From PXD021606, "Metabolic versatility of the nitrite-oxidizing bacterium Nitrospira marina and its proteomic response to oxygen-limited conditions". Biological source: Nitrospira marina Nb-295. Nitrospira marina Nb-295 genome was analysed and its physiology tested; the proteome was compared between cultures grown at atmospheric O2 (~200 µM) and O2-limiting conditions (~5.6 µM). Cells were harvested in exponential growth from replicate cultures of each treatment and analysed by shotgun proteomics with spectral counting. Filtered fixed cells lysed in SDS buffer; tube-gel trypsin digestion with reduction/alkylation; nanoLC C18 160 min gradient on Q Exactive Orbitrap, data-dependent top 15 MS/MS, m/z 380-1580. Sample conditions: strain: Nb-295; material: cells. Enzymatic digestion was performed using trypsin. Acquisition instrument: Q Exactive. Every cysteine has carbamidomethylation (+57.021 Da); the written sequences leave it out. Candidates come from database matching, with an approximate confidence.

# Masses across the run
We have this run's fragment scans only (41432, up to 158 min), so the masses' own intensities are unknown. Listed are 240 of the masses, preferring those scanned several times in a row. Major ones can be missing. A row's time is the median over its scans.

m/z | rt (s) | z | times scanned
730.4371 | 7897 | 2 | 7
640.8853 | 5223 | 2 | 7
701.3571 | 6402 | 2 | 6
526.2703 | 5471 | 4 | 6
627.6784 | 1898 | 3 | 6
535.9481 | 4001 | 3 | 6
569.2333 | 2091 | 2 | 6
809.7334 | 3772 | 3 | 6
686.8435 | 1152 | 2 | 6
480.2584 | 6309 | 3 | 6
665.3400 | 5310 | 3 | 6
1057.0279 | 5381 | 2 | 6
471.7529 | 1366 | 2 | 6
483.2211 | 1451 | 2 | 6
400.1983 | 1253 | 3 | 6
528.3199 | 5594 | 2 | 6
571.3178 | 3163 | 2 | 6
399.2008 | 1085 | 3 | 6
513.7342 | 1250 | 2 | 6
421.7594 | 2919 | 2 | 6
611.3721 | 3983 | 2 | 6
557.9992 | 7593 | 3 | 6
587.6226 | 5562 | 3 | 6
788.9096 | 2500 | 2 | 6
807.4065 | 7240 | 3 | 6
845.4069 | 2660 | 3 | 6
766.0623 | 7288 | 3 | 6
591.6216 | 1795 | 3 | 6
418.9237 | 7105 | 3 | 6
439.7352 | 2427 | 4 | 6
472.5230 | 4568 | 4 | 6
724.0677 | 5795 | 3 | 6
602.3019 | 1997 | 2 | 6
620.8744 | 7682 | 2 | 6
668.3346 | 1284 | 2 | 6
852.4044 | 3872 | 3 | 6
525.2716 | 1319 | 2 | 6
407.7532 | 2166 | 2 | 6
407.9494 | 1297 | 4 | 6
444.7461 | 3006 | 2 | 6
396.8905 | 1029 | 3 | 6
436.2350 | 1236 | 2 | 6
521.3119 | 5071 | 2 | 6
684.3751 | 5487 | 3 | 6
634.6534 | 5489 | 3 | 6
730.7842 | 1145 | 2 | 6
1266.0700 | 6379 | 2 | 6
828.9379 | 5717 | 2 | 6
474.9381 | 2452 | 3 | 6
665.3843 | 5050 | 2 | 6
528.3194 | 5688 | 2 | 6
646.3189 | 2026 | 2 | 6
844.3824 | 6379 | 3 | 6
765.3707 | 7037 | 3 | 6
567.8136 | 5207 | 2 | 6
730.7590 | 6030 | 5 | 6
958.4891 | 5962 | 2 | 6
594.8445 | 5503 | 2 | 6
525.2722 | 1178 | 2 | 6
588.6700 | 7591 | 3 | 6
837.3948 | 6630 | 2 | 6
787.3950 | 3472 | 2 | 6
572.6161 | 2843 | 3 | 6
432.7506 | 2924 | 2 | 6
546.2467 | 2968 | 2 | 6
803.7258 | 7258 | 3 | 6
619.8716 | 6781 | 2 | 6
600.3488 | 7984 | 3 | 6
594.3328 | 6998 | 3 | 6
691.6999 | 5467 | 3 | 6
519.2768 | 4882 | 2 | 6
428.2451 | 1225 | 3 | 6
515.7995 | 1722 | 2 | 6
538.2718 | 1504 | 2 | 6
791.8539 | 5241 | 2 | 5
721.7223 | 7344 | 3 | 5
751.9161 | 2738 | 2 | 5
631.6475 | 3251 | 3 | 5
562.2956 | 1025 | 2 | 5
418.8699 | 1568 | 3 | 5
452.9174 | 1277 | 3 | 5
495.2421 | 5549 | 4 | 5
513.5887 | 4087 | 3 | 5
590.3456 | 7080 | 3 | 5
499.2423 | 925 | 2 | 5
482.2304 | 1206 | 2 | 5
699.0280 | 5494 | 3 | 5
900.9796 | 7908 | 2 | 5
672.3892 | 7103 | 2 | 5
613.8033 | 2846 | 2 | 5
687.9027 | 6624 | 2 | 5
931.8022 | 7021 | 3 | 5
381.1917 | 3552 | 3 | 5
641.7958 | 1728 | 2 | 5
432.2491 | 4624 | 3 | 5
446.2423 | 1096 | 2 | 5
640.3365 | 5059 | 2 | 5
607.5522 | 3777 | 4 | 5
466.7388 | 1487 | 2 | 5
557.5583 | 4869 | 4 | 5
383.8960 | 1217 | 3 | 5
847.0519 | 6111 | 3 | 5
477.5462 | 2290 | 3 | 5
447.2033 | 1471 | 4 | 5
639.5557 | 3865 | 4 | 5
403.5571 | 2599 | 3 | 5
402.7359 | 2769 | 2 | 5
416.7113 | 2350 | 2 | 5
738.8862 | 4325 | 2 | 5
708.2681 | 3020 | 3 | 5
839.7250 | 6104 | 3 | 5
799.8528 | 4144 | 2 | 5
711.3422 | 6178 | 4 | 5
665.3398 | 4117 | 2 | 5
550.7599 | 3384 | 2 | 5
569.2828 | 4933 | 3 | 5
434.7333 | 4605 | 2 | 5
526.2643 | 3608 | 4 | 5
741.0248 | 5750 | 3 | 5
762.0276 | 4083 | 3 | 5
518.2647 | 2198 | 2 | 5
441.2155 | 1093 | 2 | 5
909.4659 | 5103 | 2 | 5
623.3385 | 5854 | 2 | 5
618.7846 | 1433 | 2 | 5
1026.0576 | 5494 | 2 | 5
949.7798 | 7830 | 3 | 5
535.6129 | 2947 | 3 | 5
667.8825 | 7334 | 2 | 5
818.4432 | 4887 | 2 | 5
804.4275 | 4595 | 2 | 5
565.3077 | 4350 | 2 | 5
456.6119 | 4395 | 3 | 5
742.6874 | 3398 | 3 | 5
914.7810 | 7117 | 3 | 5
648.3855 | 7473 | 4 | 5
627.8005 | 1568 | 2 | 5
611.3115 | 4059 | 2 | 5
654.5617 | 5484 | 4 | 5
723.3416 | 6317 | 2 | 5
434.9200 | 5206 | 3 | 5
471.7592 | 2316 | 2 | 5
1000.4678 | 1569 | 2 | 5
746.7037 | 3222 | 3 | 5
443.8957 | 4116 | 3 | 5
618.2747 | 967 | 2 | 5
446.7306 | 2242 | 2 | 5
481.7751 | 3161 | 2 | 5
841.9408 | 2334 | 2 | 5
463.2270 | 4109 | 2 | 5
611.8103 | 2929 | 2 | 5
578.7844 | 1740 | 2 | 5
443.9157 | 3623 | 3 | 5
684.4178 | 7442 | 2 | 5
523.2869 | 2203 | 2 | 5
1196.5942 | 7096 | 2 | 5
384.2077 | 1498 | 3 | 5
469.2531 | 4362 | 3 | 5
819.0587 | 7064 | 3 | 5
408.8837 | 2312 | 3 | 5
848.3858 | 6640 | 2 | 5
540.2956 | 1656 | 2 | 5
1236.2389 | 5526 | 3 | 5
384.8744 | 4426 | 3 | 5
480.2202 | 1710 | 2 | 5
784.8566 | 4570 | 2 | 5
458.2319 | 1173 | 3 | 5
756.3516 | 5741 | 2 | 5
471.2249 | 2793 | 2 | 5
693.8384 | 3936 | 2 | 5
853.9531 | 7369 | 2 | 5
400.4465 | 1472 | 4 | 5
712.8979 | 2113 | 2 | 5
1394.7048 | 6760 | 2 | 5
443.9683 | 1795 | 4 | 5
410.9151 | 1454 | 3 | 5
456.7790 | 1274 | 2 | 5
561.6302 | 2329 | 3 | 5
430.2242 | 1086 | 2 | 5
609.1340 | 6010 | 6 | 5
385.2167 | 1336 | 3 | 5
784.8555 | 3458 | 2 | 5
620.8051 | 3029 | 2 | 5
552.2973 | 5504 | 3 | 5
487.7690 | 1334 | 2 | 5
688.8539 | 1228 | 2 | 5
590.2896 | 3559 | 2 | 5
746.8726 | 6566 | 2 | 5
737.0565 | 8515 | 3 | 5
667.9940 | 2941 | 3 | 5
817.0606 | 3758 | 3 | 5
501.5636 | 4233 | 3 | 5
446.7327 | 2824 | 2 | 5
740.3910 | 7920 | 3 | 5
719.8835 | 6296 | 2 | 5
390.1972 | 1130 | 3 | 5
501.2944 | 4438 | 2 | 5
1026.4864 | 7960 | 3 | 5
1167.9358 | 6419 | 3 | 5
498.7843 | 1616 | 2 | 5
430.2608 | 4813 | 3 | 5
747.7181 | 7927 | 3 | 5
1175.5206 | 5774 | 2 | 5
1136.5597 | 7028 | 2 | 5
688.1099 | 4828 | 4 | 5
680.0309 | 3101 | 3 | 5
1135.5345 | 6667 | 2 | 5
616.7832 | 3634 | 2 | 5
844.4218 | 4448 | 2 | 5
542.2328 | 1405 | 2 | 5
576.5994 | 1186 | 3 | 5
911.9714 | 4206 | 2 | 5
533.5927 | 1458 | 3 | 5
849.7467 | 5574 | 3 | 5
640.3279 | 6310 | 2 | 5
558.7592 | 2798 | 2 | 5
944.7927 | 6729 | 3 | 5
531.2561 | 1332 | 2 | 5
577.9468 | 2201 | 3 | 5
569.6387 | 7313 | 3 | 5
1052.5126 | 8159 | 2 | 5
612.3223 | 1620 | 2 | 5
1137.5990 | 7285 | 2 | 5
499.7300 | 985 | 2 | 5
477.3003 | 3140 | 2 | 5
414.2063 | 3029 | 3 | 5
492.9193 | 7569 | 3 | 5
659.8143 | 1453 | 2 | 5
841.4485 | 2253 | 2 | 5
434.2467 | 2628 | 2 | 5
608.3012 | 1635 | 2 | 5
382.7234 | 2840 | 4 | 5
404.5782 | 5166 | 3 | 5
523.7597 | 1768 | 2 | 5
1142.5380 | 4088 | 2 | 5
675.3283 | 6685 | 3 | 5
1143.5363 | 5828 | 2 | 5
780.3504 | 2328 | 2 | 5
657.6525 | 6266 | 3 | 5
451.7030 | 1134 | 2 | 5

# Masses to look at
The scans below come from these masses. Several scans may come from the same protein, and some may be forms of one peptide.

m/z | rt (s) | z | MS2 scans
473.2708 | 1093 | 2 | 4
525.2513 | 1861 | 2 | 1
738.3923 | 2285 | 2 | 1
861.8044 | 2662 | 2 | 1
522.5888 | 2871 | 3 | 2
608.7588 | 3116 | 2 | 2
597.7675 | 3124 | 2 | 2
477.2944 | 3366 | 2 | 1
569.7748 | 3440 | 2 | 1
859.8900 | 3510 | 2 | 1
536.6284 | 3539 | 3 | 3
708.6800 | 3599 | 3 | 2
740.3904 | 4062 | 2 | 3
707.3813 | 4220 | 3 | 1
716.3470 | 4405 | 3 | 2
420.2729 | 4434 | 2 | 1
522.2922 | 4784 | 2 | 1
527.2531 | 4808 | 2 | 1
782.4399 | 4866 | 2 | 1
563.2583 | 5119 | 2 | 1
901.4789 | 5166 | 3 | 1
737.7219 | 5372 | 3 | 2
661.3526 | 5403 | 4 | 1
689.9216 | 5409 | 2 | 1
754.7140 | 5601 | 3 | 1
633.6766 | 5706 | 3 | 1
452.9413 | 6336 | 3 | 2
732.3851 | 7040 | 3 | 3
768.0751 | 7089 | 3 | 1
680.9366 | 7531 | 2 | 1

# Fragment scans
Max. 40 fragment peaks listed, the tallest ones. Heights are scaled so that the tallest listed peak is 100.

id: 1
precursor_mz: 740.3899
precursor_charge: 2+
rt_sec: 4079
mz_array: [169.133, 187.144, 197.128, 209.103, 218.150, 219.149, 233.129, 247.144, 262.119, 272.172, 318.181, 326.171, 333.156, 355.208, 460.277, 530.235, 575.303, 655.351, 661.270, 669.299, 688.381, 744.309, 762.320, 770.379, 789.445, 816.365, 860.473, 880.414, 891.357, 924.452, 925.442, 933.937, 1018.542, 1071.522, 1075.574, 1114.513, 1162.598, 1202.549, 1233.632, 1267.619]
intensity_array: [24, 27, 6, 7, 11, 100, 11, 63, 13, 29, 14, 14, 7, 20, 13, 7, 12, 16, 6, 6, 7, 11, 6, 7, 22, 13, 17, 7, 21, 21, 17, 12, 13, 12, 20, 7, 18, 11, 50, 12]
Explained peaks: -
Top hit: none found

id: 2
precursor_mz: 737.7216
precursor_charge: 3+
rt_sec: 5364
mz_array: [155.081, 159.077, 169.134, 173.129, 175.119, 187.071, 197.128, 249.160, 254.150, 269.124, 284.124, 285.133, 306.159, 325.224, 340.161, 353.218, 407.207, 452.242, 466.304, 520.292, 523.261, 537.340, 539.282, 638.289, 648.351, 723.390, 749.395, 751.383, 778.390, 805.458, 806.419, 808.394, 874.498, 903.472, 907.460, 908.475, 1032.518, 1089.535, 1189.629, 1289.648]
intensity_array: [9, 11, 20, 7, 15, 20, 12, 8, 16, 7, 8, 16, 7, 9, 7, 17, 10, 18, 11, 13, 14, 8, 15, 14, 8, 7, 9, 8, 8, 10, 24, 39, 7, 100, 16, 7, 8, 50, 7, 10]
Explained peaks:
* 175.12 = y1 +R
* 306.16 = y2 +M
* 407.21 = y3 +T
* 520.29 = y4 +L
* 648.35 = y5 +Q
* 749.40 = y6 +T
* 806.42 = y7 +G
* 903.47 = y8 +P
* 452.24 = y8++
* 1032.52 = y9 +E
* 1089.54 = y10 +G
* 1289.65 = y12 +SI
* 187.07 = b2 +GE
* 284.12 = b3 +P
* 539.28 = b6 +VGV
* 159.08 = a2
* 155.08 = internal PG
* 169.13 = internal PV-CO
* 197.13 = internal PV
* 254.15 = internal PVG
* 353.22 = internal PVGV
* 466.30 = internal PVGVI
* 537.34 = internal PVGVIA
Top hit: GEPVGVIAAQSIGEPGTQLTMR, probability 0.99
Protein: DNA-directed RNA polymerase subunit beta' (rpoC, D8PCU5, Nitrospira defluvii)

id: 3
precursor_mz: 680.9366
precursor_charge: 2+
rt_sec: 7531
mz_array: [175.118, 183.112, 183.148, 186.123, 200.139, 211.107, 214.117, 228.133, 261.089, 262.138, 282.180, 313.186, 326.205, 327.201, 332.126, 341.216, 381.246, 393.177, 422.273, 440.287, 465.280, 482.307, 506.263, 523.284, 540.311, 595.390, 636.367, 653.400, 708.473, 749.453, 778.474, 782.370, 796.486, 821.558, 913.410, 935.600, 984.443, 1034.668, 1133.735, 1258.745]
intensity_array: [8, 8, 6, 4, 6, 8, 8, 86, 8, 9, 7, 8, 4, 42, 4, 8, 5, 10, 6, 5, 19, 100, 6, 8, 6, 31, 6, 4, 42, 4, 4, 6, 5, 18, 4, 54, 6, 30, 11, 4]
Explained peaks:
* 175.12 = y1 +R
* 482.31 = y4 +PPL
* 595.39 = y5 +I
* 935.60 = y8 +QIV
* 1034.67 = y9 +V
* 1133.74 = y10 +V
* 228.13 = b2 +LN
* 327.20 = b3 +V
* 465.28 = y4-NH3
* 211.11 = b2-NH3
* 749.45 = b7-NH3
* 200.14 = a2
* 186.12 = internal NV-CO
* 214.12 = internal NV
* 313.19 = internal NVV
* 341.22 = internal VQI
* 440.29 = internal VVQI
Top hit: LNVVQIVIPPLR, probability 0.50; or LNVVQVIIPPLR, probability 0.50
Protein: Sigma-54 dependent transcriptional regulator (NITMOv2_3630, A0A0K2GHD4, Nitrospira moscoviensis), if the peptide is right

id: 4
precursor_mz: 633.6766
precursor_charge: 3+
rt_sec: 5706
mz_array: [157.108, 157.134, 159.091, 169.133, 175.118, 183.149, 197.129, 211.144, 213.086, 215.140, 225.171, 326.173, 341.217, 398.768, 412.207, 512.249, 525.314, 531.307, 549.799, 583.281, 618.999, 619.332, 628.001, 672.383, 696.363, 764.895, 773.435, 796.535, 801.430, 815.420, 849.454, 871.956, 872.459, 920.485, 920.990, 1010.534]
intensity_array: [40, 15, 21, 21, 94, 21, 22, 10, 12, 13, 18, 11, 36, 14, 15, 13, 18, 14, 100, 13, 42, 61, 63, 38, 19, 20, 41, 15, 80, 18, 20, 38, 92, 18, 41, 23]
Explained peaks: -
Top hit: none found

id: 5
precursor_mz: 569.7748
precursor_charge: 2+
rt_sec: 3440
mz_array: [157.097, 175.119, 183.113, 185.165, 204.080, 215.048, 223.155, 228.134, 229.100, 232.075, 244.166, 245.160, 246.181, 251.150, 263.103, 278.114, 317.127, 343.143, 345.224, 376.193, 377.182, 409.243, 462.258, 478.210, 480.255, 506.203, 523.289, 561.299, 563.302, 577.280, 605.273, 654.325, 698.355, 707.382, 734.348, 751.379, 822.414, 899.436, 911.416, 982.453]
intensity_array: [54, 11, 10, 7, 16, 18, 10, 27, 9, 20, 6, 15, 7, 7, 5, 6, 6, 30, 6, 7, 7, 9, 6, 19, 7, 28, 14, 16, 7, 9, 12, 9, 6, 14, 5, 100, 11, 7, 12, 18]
Explained peaks:
* 246.18 = y2 +VK
* 409.24 = y3 +Y
* 523.29 = y4 +N
* 654.33 = y5 +M
* 751.38 = y6 +P
* 376.19 = y6++
* 911.42 = y7 +C
* 982.45 = y8 +A
* 157.10 = b2 +GV
* 228.13 = b3 +A
* 734.35 = y6-NH3
* 204.08 = internal AC-CO
* 229.10 = internal PM
* 232.08 = internal AC
* 278.11 = internal NY
* 343.14 = internal PMN
* 377.18 = internal NYV
* 506.20 = internal PMNY
* 605.27 = internal PMNYV
Top hit: GVACPMNYVK, probability 0.99
Protein: Putative Sulfite reductase, contains SirA-like domain (Modular protein) (NIDE0407, D8PAC5, Nitrospira defluvii)

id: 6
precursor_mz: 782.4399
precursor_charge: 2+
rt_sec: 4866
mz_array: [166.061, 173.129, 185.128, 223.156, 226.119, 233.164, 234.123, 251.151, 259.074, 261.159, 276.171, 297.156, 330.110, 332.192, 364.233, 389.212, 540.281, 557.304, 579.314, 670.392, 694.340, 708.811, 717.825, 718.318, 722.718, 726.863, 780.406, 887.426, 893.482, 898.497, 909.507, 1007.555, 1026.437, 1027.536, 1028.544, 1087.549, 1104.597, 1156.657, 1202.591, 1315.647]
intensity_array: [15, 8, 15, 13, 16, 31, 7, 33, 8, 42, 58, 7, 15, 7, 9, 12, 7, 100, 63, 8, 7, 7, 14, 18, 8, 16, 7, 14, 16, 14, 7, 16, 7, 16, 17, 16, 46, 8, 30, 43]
Explained peaks:
* 332.19 = y3 +ANK
* 389.21 = y4 +G
* 557.30 = y6 +PA
* 670.39 = y7 +I
* 898.50 = y9 +DI
* 1027.54 = y10 +E
* 261.16 = b2 +LF
* 780.41 = b6
* 893.48 = b7 +I
* 540.28 = y6-NH3
* 1156.66 = b10-H2O
* 579.31 = b10-NH3++
* 233.16 = a2
* 226.12 = internal PAG
* 276.17 = internal FK
* 297.16 = internal PAGA
* 1028.54 = y10 13C
Top hit: LFFKEDIIPAGANK picked at isotope +1, probability 0.98
Protein: NADH-quinone oxidoreductase subunit H (nuoH, D8PAX2, Nitrospira defluvii)

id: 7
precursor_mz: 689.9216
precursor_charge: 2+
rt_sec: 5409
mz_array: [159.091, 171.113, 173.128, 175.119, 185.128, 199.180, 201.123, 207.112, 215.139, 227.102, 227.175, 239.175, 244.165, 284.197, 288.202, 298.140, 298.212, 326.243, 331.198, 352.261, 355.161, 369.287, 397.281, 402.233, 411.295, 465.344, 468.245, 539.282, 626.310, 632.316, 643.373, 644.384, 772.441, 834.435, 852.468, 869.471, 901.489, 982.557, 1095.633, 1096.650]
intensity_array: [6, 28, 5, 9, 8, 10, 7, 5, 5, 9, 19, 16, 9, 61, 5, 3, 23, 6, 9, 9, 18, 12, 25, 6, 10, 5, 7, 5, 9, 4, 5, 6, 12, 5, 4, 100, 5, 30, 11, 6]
Explained peaks:
* 175.12 = y1 +R
* 869.47 = y7
* 982.56 = y8 +I
* 1095.63 = y9 +L
* 171.11 = b2 +AV
* 284.20 = b3 +L
* 397.28 = b4 +L
* 369.29 = a4
* 199.18 = internal LL-CO
* 227.18 = internal LL
* 326.24 = internal VLL
Top hit: AVLLIGVFMLFR, probability 0.85
Protein: RND efflux system, multidrug resistance protein (ttgB, D8PIS2, Nitrospira defluvii)

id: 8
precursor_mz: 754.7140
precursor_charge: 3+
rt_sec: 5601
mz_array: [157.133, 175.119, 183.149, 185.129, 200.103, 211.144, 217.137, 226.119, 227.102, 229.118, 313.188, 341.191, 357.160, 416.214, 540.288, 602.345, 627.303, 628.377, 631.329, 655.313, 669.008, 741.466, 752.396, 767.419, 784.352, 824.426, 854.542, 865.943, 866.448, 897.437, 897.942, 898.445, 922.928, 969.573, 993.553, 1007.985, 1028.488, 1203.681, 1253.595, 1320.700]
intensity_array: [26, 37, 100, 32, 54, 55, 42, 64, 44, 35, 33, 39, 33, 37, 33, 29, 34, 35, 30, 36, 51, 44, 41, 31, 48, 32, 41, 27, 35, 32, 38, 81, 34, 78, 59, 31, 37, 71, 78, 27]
Explained peaks:
* 628.38 = y6
* 854.54 = y8 +IL
* 969.57 = y9 +D
* 1203.68 = y11 +PH
* 602.35 = y11++
* 824.43 = y16++
* 897.94 = y17++ +M[Oxidation]
* 669.01 = y19+++ +PL
* 865.94 = y17-CH4SO++
* 866.45 = y17-CH4SO++ 13C
* 898.45 = y17++ 13C
Top hit: AGEPLM[Oxidation]DGSANPHDILDVLGPK, probability 0.90
Protein: DNA-directed RNA polymerase subunit beta' (rpoC, D8PCU5, Nitrospira defluvii)

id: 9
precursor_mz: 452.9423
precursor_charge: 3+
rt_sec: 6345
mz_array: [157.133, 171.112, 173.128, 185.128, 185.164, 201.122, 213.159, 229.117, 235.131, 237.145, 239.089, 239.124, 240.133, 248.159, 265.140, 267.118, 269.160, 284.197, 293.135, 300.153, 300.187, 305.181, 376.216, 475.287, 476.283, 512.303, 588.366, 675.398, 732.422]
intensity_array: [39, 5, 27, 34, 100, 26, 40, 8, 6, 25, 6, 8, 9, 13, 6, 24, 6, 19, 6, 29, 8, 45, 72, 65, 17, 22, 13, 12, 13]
Explained peaks:
* 248.16 = y2 +TK
* 305.18 = y3 +G
* 376.22 = y4 +A
* 475.29 = y5 +V
* 588.37 = y6 +L
* 675.40 = y7 +S
* 732.42 = y8 +G
* 213.16 = b2 +VI
* 284.20 = b3 +A
* 512.30 = b5 +LD
* 185.16 = a2
* 157.13 = internal IA-CO
* 171.11 = internal LG
* 173.13 = internal SL-CO
* 185.13 = internal IA
* 201.12 = internal SL
* 229.12 = internal LD
* 300.15 = internal ALD
Top hit: VIALDLGSLVAGTK, probability 0.99
Protein: Negative regulator of genetic competence ClpC/MecB (clpC, A0A0K2GD33, Nitrospira moscoviensis)

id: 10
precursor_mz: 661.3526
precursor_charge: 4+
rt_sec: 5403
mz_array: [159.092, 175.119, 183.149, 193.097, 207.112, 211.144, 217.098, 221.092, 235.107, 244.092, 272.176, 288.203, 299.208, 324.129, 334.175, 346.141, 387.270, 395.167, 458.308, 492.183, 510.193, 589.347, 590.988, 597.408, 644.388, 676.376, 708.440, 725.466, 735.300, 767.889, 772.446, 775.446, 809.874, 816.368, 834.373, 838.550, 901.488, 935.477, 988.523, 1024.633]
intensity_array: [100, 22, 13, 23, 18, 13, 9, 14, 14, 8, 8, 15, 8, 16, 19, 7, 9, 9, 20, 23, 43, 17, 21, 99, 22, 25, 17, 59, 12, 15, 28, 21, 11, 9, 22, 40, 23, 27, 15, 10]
Explained peaks:
* 175.12 = y1 +R
* 288.20 = y2 +L
* 387.27 = y3 +V
* 597.41 = y5 +PL
* 299.21 = y5++
* 725.47 = y6 +Q
* 838.55 = y7 +I
* 708.44 = y6-NH3
Top hit: EKDGYDPGAVTTGLQGDVIQPLVLR picked at isotope +1, probability 0.85
Protein: Plastocyanin-like domain-containing protein (NITMOv2_3987, A0A0K2GHG1, Nitrospira moscoviensis)

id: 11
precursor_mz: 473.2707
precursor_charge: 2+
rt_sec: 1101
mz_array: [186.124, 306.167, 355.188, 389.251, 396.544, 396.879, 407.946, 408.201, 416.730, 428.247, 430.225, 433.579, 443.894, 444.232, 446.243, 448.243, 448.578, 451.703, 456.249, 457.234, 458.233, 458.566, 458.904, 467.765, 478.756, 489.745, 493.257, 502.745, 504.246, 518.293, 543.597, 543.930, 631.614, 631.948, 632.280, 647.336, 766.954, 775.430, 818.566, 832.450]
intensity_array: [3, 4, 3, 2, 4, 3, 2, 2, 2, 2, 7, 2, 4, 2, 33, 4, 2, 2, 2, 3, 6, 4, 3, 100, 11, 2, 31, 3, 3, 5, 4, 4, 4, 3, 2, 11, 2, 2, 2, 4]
Explained peaks: -
Top hit: no peptide assigned

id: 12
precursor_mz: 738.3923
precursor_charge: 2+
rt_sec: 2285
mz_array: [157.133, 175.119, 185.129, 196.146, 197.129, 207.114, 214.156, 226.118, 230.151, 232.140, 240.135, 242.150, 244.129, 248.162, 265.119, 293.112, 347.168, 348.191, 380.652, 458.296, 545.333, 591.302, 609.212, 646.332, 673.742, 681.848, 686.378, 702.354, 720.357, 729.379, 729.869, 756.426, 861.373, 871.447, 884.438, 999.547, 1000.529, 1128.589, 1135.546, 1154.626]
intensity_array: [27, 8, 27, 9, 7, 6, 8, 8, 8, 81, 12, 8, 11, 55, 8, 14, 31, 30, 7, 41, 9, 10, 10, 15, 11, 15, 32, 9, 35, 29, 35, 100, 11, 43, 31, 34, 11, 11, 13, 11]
Explained peaks:
* 248.16 = y2 +TK
* 458.30 = y4 +PL
* 545.33 = y5 +S
* 756.43 = y7 +PN
* 871.45 = y8 +D
* 999.55 = y9 +K
* 1128.59 = y10 +E
* 646.33 = y11++ +Y
* 681.85 = y12++ +A
* 185.13 = b2 +LA
* 348.19 = b3 +Y
* 720.36 = b6 +EKD
* 230.15 = y2-H2O
* 157.13 = a2
* 729.38 = precursor-H2O++
* 244.13 = internal KD
* 265.12 = internal YE-CO
* 293.11 = internal YE
Top hit: LAYEKDPNSPLTK, probability 0.70; or LAYEKDPNSPITK, probability 0.25
Protein: Radical SAM superfamily protein, putative Coenzyme PQQ synthesis protein E (NIDE0561, D8PAS6, Nitrospira defluvii)

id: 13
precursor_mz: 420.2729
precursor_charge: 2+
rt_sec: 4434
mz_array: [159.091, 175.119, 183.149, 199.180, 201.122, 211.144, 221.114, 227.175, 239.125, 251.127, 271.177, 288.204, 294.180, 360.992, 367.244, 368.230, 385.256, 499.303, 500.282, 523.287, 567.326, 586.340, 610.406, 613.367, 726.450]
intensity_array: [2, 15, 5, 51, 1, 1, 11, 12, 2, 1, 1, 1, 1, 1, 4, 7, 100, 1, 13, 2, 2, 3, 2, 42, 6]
Explained peaks:
* 175.12 = y1 +R
* 288.20 = y2 +I
* 385.26 = y3 +P
* 500.28 = y4 +D
* 613.37 = y5 +L
* 726.45 = y6 +I
* 227.18 = b2 +LI
* 271.18 = y2-NH3
* 367.24 = y3-H2O
* 368.23 = y3-NH3
* 199.18 = a2
* 183.15 = internal PI-CO
* 211.14 = internal PI
Top hit: LILDPIR, probability 0.99
Protein: RND efflux system, multidrug resistance protein (ttgB, D8PIS2, Nitrospira defluvii)

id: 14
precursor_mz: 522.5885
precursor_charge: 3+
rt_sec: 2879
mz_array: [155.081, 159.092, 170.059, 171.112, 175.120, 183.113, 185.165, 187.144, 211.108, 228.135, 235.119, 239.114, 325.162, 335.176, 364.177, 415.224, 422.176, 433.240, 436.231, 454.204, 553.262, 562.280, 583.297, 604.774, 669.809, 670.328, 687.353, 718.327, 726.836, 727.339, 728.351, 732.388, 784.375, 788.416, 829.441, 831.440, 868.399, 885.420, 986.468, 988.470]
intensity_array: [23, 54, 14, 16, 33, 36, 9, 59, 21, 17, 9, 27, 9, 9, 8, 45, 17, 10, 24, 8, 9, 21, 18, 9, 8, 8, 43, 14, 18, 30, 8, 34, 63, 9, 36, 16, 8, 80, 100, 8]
Explained peaks:
* 175.12 = y1 +R
* 436.23 = y3 +NF
* 583.30 = y4 +F
* 727.34 = y6 +SG
* 364.18 = y6++
* 784.38 = y7 +G
* 885.42 = y8 +T
* 986.47 = y9 +T
* 669.81 = y13++
* 726.84 = y14++ +N
* 228.14 = b2 +IN
* 868.40 = y8-NH3
* 553.26 = y10-H2O++
* 718.33 = y14-NH3++
* 211.11 = b2-NH3
* 562.28 = b6-H2O
* 239.11 = internal TH
Top hit: INGGTHTTGSGFNFR, probability 0.98
Protein: Plastocyanin-like domain-containing protein (NITMOv2_3987, A0A0K2GHG1, Nitrospira moscoviensis)

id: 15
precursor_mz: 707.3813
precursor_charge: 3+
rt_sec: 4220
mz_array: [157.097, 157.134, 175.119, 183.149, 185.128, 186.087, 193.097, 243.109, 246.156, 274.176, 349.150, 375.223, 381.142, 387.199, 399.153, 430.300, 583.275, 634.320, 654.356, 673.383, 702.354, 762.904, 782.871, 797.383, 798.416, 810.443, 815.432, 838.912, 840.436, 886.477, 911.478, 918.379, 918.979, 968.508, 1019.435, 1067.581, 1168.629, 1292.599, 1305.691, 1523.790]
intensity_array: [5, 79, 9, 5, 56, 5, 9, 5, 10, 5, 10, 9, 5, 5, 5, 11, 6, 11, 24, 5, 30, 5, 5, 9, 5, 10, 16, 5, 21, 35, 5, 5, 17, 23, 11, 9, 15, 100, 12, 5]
Explained peaks:
* 430.30 = y4
* 673.38 = y6 +QD
* 810.44 = y7 +H
* 1067.58 = y10 +SGI
* 1168.63 = y11 +T
* 1305.69 = y12 +H
* 1523.79 = y14 +FA
* 918.98 = y18++
* 968.51 = y19++ +V
* 185.13 = b2 +AI
* 815.43 = b9
* 798.42 = b9-NH3
* 157.13 = a2
* 157.10 = internal VG
* 186.09 = internal AN
* 243.11 = internal GAN
Top hit: AIVGANAFAHTSGIHQDGLLK, probability 0.90
Protein: 2-isopropylmalate synthase (leuA, A0A0K2G8K3, Nitrospira moscoviensis)

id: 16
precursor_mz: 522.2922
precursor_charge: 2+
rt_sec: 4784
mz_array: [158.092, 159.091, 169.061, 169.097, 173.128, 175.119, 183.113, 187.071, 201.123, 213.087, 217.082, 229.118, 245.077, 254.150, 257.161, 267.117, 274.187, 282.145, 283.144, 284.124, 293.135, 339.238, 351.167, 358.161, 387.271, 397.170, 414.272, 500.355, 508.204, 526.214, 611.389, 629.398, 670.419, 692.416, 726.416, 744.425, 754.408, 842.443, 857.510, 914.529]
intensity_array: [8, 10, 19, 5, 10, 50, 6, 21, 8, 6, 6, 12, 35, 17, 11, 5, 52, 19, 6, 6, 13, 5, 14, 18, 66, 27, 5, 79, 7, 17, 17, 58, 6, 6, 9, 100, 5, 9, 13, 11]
Explained peaks:
* 175.12 = y1 +R
* 274.19 = y2 +V
* 387.27 = y3 +I
* 500.36 = y4 +L
* 629.40 = y5 +E
* 744.43 = y6 +D
* 857.51 = y7 +L
* 914.53 = y8 +G
* 187.07 = b2 +EG
* 158.09 = y1-NH3
* 257.16 = y2-NH3
* 611.39 = y5-H2O
* 726.42 = y6-H2O
* 169.06 = b2-H2O
* 282.15 = b3-H2O
* 397.17 = b4-H2O
* 526.21 = b5-H2O
* 201.12 = internal LD-CO
* 217.08 = internal DE-CO
* 229.12 = internal LD
* 245.08 = internal DE
* 358.16 = internal LDE
Top hit: EGLDELIVR, probability 0.99
Protein: CTP synthase (pyrG, A0A0K2GFH0, Nitrospira moscoviensis)

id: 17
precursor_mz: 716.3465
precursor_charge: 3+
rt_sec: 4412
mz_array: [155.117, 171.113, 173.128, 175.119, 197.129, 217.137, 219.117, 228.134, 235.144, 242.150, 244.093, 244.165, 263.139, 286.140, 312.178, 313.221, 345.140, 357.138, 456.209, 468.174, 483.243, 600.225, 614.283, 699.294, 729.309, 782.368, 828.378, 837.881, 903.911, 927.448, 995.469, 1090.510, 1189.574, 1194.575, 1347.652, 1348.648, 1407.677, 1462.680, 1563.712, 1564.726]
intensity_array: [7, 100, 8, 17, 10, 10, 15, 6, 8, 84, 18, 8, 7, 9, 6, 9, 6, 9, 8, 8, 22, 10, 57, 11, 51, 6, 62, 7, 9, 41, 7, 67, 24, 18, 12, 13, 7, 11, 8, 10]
Explained peaks: -
Top hit: no reliable match

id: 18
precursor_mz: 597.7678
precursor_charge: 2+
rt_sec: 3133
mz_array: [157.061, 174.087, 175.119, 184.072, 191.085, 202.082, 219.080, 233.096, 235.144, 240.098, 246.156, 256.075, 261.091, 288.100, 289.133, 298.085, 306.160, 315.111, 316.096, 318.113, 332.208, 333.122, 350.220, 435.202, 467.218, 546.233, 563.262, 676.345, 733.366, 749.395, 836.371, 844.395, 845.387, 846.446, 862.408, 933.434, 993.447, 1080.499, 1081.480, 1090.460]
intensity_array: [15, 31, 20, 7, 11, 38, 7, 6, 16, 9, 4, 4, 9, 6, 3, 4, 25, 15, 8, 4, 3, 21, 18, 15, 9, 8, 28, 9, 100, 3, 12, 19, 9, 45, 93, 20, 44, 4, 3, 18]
Explained peaks:
* 175.12 = y1 +R
* 306.16 = y2 +M
* 435.20 = y3 +E
* 563.26 = y4 +Q
* 676.35 = y5 +L
* 733.37 = y6 +G
* 862.41 = y7 +E
* 993.45 = y8 +M
* 202.08 = b2 +NS
* 333.12 = b3 +M
* 289.13 = y2-NH3
* 546.23 = y4-NH3
* 844.40 = y7-H2O
* 845.39 = y7-NH3
* 184.07 = b2-H2O
* 315.11 = b3-H2O
* 316.10 = b3-NH3
* 174.09 = a2
* 191.09 = internal SM-CO
* 219.08 = internal SM
* 233.10 = internal ME-CO
* 261.09 = internal ME
* 318.11 = internal MEG
Top hit: NSMEGLQEMR, probability 0.99
Protein: Pyruvate:ferredoxin oxidoreductase, beta subunit (porB, A0A0K2G8G1, Nitrospira moscoviensis)

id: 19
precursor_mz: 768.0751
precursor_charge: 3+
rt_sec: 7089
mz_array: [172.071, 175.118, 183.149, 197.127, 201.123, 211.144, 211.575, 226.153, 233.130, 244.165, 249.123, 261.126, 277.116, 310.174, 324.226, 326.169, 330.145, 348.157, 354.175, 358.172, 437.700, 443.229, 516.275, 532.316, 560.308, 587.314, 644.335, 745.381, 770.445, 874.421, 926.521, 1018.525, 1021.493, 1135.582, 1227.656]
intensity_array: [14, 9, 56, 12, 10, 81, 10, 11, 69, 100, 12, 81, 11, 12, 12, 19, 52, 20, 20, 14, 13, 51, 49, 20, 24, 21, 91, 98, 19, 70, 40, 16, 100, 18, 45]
Explained peaks:
* 244.17 = y2 +PK
* 516.28 = y6
* 587.31 = y7 +A
* 644.34 = y8 +G
* 745.38 = y9 +T
* 874.42 = y10 +E
* 1021.49 = y11 +F
* 261.13 = b2 +M[Oxidation]L
* 348.16 = b3 +S
* 560.31 = b5 +IV
* 770.45 = b7 +PL
* 226.15 = y2-H2O
* 197.13 = b2-CH4SO
* 330.15 = b3-H2O
* 443.23 = b4-H2O
* 233.13 = a2
* 532.32 = a5
* 172.07 = internal NG
* 183.15 = internal PL-CO
* 201.12 = internal LS
* 211.14 = internal PL
* 249.12 = internal FE-CO
* 277.12 = internal FE
* 324.23 = internal PLL
Top hit: M[Oxidation]LSIVPLLNGGGLFETGAGGSAPK, probability 0.90
Protein: Isocitrate dehydrogenase [NADP] (idh, A0A0K2G8E9, Nitrospira moscoviensis)

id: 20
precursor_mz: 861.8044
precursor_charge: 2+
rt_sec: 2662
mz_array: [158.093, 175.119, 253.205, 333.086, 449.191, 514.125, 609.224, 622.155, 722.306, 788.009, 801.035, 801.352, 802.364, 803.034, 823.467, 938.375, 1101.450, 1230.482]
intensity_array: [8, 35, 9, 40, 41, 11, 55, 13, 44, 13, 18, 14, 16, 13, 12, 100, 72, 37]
Explained peaks:
* 175.12 = y1 +R
* 449.19 = y4 +GGC
* 609.22 = y5 +C
* 722.31 = y6 +I
* 938.38 = y8 +TD
* 1101.45 = y9 +Y
* 1230.48 = y10 +E
* 333.09 = b3 +CGD
* 622.16 = b5 +CE
* 158.09 = y1-NH3
Top hit: CGDCEYTDICGGCR, probability 0.99
Protein: Radical SAM superfamily protein, putative Coenzyme PQQ synthesis protein E (NIDE0561, D8PAS6, Nitrospira defluvii)

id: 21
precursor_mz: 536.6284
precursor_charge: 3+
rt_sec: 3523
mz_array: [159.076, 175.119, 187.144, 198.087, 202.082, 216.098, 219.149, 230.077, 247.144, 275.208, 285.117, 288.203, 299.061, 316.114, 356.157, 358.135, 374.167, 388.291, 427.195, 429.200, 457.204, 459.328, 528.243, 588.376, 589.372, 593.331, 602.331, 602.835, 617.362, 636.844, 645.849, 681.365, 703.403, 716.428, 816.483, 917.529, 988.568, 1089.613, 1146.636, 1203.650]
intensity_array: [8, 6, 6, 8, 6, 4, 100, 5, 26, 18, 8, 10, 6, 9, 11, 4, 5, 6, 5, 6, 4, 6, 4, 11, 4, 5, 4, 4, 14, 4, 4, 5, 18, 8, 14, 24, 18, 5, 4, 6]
Explained peaks: -
Top hit: unassigned

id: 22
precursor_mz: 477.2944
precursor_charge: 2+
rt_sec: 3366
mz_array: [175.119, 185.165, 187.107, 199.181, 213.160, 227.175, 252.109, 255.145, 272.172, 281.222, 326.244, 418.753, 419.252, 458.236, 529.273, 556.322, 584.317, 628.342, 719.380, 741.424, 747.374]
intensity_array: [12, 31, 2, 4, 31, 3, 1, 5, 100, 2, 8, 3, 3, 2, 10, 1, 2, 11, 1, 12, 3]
Explained peaks:
* 175.12 = y1 +R
* 272.17 = y2 +P
* 458.24 = y4 +AD
* 529.27 = y5 +A
* 628.34 = y6 +V
* 741.42 = y7 +L
* 213.16 = b2 +VL
* 326.24 = b3 +L
* 255.15 = y2-NH3
* 418.75 = y8-H2O++
* 185.17 = a2
* 199.18 = internal LL-CO
* 227.18 = internal LL
Top hit: VLLVAADPR, probability 0.95
Protein: Signal recognition particle protein (ffh, A0A0K2GG99, Nitrospira moscoviensis)

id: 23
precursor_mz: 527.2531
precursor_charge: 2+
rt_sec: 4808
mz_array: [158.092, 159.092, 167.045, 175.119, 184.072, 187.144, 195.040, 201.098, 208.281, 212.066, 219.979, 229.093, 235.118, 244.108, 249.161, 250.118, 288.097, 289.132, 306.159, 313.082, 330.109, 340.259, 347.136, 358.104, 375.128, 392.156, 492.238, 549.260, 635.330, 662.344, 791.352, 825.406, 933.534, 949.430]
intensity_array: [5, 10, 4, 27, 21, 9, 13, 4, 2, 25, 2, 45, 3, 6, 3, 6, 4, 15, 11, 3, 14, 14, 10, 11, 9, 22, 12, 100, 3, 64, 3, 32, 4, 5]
Explained peaks:
* 175.12 = y1 +R
* 306.16 = y2 +M
* 492.24 = y3 +W
* 549.26 = y4 +G
* 662.34 = y5 +L
* 825.41 = y6 +Y
* 229.09 = b2 +NN
* 392.16 = b3 +Y
* 158.09 = y1-NH3
* 289.13 = y2-NH3
* 212.07 = b2-NH3
* 375.13 = b3-NH3
* 201.10 = a2
* 244.11 = internal GW
* 159.09 = imm. W
Top hit: NNYLGWMR, probability 0.99
Protein: Valine--tRNA ligase (valS, A0ABM8R2G2, Nitrospira defluvii)

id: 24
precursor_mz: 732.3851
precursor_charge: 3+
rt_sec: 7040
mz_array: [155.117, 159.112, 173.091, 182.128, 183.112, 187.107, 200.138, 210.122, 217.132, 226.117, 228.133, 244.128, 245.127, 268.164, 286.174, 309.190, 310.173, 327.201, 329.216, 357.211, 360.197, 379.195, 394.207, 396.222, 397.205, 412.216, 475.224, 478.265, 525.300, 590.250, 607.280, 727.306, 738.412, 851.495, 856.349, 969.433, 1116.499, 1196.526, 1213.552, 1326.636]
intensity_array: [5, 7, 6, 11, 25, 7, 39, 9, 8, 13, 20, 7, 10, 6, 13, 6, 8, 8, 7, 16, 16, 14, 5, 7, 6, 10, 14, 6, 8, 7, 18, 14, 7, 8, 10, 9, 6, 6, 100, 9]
Explained peaks: -
Top hit: no peptide assigned

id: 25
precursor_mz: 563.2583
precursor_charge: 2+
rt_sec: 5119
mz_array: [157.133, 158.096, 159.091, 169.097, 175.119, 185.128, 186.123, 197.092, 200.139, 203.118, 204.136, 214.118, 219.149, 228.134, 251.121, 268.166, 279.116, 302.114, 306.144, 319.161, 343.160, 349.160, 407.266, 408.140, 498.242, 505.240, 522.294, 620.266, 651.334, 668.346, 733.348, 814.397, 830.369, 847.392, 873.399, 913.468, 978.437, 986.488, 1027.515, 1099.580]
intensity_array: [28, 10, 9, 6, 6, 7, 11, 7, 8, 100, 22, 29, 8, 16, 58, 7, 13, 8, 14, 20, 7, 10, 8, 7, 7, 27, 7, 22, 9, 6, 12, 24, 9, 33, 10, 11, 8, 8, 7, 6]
Explained peaks:
* 204.14 = y2 +GK
* 319.16 = y3 +D
* 733.35 = y6 +LDW
* 505.24 = b4
* 620.27 = b5 +D
* 186.12 = y2-H2O
* 159.09 = imm. W
Top hit: FM[Oxidation]PLDWDGK picked at isotope +1, probability 0.60; or FMP[Oxidation]LDWDGK picked at isotope +1, probability 0.35
Protein: Phosphoglucomutase (pgm, A0A0K2GD12, Nitrospira moscoviensis)

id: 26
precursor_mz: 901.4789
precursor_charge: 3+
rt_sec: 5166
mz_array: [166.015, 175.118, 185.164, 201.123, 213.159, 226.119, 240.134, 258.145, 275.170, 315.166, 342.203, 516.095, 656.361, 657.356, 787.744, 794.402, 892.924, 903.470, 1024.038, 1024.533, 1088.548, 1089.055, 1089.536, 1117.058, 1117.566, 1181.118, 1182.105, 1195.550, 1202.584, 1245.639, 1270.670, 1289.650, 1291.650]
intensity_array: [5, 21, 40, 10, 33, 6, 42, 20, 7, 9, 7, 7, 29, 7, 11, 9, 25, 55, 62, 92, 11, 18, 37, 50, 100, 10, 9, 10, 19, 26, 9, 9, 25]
Explained peaks: -
Top hit: no confident match

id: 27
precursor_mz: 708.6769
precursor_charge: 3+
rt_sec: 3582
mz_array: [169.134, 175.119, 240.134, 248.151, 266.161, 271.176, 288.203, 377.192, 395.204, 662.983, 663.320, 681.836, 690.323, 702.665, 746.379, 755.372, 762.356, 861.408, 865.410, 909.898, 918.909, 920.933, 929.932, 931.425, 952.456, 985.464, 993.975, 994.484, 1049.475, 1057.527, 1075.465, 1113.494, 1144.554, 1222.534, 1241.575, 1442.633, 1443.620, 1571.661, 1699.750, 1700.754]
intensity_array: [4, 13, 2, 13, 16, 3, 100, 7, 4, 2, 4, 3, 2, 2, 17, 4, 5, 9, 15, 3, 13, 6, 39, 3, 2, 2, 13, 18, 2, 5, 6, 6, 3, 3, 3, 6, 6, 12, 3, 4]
Explained peaks:
* 175.12 = y1 +R
* 288.20 = y2 +I
* 681.84 = y12++
* 755.37 = y13++ +F
* 865.41 = y15++ +GY
* 929.93 = y16++ +E
* 993.98 = y17++ +K
* 266.16 = b2 +HK
* 395.20 = b3 +E
* 762.36 = b6 +GYF
* 918.91 = b16++
* 271.18 = y2-NH3
* 920.93 = y16-H2O++
* 985.46 = y17-NH3++
* 248.15 = b2-H2O
* 377.19 = b3-H2O
* 909.90 = b16-H2O++
* 702.67 = precursor-H2O+++
* 994.48 = y17++ 13C
Top hit: HKEGYFPVAPTDTQQDIR + a sodium ion in place of a proton (+21.982 Da) (site open), probability 0.40
Protein: Glutamine synthetase (glnA, A0A0K2G9R8, Nitrospira moscoviensis), if the peptide is right

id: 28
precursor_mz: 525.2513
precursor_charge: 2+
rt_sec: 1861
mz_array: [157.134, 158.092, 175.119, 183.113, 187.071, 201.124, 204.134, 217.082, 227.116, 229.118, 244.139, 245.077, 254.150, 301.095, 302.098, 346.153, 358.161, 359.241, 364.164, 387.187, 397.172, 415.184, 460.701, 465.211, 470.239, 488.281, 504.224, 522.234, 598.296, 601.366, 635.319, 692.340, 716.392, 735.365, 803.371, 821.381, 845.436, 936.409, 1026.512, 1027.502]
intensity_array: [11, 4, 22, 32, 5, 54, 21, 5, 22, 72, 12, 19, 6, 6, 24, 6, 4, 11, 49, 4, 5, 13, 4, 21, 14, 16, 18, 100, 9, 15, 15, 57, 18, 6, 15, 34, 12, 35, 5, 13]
Explained peaks:
* 204.13 = y2 +GK
* 364.16 = y3 +C
* 465.21 = y4 +T
* 522.23 = y5 +G
* 635.32 = y6 +I
* 692.34 = y7 +G
* 821.38 = y8 +E
* 936.41 = y9 +D
* 229.12 = b2 +LD
* 358.16 = b3 +E
* 415.18 = b4 +G
* 346.15 = y3-H2O
* 504.22 = y5-H2O
* 803.37 = y8-H2O
* 397.17 = b4-H2O
* 201.12 = a2
* 387.19 = a4
* 187.07 = internal EG
* 217.08 = internal DE-CO
* 245.08 = internal DE
* 302.10 = internal DEG
Top hit: LDEGIGTCGK, probability 0.99
Protein: a variant or close relative of Putative peptidase (tldD, A0A0K2GAC9, Nitrospira moscoviensis)

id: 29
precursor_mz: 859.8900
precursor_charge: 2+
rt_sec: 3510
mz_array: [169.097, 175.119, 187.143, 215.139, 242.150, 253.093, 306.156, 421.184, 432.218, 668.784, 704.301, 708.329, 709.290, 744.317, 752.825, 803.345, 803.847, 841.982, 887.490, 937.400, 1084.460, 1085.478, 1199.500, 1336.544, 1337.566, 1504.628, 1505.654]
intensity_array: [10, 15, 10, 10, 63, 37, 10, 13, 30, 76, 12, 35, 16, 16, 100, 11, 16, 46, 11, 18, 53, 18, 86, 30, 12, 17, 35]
Explained peaks:
* 175.12 = y1 +R
* 432.22 = y4 +AGE
* 708.33 = y6 +FE
* 937.40 = y8 +ND
* 1084.46 = y9 +F
* 1199.50 = y10 +D
* 1336.54 = y11 +H
* 668.78 = y11++
* 704.30 = y12++ +A
* 1504.63 = y13 +P
* 752.83 = y13++
* 803.35 = y14++ +T
* 215.14 = b2 +IT
* 744.32 = y13-NH3++
* 187.14 = a2
* 169.10 = internal PA
* 253.09 = internal HD
* 306.16 = internal PAH
* 421.18 = internal PAHD
* 803.85 = y14++ 13C
Top hit: ITPAHDFNDFEAGER, probability 0.90
Protein: Valine--tRNA ligase (valS, A0ABM8R2G2, Nitrospira defluvii)

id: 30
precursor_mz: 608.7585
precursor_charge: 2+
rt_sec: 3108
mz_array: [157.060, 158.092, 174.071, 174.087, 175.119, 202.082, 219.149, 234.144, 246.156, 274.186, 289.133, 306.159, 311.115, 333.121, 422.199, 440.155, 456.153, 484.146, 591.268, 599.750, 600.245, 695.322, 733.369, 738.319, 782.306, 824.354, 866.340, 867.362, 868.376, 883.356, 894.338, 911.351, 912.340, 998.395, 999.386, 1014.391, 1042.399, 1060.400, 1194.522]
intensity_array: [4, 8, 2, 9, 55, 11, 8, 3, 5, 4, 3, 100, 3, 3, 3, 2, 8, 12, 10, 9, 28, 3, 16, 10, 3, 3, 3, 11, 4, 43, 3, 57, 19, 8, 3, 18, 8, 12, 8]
Relative to scan 18, this peptide measures about 21.98 Da heavier. The peaks in common include scan 18's b2, b3, y1, y2 and y6.
Explained peaks:
* 175.12 = y1 +R
* 306.16 = y2 +M
* 733.37 = y6
* 202.08 = b2 +NS
* 333.12 = b3 +M
* 484.15 = b4 +E[Cation:Na]
* 782.31 = b7 +GLQ
* 911.35 = b8 +E
* 1042.40 = b9 +M
* 158.09 = y1-NH3
* 289.13 = y2-NH3
* 867.36 = y7-NH3
* 998.40 = y8-NH3
* 174.09 = a2
* 456.15 = a4
* 883.36 = a8
* 1014.39 = a9
* 599.75 = precursor-H2O++
* 600.25 = precursor-NH3++
Top hit: NSMEGLQEMR, carrying a sodium ion in place of a proton (+21.982 Da) at an undetermined site, probability 0.90
Protein: Pyruvate:ferredoxin oxidoreductase, beta subunit (porB, A0A0K2G8G1, Nitrospira moscoviensis)

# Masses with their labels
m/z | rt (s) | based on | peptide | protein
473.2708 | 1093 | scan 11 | unknown | -
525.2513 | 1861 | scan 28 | LDEGIGTCGK | a variant or close relative of tldD
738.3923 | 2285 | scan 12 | LAYEKDPNSPLTK (I or L uncertain) | Radical SAM superfamily protein, putative Coenzyme PQQ synthesis protein E (D8PAS6)
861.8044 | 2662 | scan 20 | CGDCEYTDICGGCR | Radical SAM superfamily protein, putative Coenzyme PQQ synthesis protein E (D8PAS6)
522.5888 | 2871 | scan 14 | INGGTHTTGSGFNFR | Plastocyanin-like domain-containing protein (A0A0K2GHG1)
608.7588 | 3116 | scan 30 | NSMEGLQEMR with a sodium ion in place of a proton (+21.982 Da) (unlocalised) | porB
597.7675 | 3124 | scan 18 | NSMEGLQEMR | porB
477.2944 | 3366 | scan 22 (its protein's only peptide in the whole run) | VLLVAADPR | ffh (rests on one peptide)
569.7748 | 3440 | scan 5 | GVACPMNYVK | Putative Sulfite reductase, contains SirA-like domain (Modular protein) (D8PAC5)
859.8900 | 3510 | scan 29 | ITPAHDFNDFEAGER | valS
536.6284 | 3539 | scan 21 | unknown | -
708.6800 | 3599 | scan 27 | HKEGYFPVAPTDTQQDIR and a sodium ion in place of a proton (+21.982 Da), position not fixed by the fragments (only a guess) | glnA, if the peptide is right
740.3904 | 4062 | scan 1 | unknown | -
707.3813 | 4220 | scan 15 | AIVGANAFAHTSGIHQDGLLK | leuA
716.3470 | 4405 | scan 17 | unknown | -
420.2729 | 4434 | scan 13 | LILDPIR | ttgB
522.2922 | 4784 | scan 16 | EGLDELIVR | pyrG
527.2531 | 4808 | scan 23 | NNYLGWMR | valS
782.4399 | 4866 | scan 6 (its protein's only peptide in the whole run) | LFFKEDIIPAGANK picked at isotope +1 | nuoH (rests on one peptide)
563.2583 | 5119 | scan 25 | FM[Oxidation]PLDWDGK picked at isotope +1 (site uncertain) | pgm
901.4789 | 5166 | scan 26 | unknown | -
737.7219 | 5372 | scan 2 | GEPVGVIAAQSIGEPGTQLTMR | rpoC
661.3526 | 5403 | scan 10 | EKDGYDPGAVTTGLQGDVIQPLVLR picked at isotope +1 | Plastocyanin-like domain-containing protein (A0A0K2GHG1)
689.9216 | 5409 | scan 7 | AVLLIGVFMLFR | ttgB
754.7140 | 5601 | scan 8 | AGEPLM[Oxidation]DGSANPHDILDVLGPK | rpoC
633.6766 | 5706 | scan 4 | unknown | -
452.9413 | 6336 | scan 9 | VIALDLGSLVAGTK | clpC
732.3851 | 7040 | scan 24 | unknown | -
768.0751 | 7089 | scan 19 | M[Oxidation]LSIVPLLNGGGLFETGAGGSAPK | idh
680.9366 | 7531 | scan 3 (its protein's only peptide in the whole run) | LNVVQIVIPPLR (uncertain) | Sigma-54 dependent transcriptional regulator (A0A0K2GHD4), if the peptide is right (rests on one peptide)

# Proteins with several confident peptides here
- Scans 2 and 8: 2 peptides of DNA-directed RNA polymerase subunit beta' (rpoC, D8PCU5, Nitrospira defluvii). These scans cover residues 894-915 and 1196-1217 of its 1396 residues.
- Scans 7 and 13: 2 peptides of RND efflux system, multidrug resistance protein (ttgB, D8PIS2, Nitrospira defluvii). These scans cover residues 188-194 and 543-554 of its 1059 residues.
- Scans 10 and 14: 2 peptides of Plastocyanin-like domain-containing protein (NITMOv2_3987, A0A0K2GHG1, Nitrospira moscoviensis). These scans cover residues 199-223 and 1091-1105 of its 1646 residues.
- Scans 12 and 20: 2 peptides of Radical SAM superfamily protein, putative Coenzyme PQQ synthesis protein E (NIDE0561, D8PAS6, Nitrospira defluvii). These scans cover residues 274-286 and 350-363 of its 467 residues.
- Scans 23 and 29: 2 peptides of Valine--tRNA ligase (valS, A0ABM8R2G2, Nitrospira defluvii). These scans cover residues 278-292 and 401-408 of its 920 residues.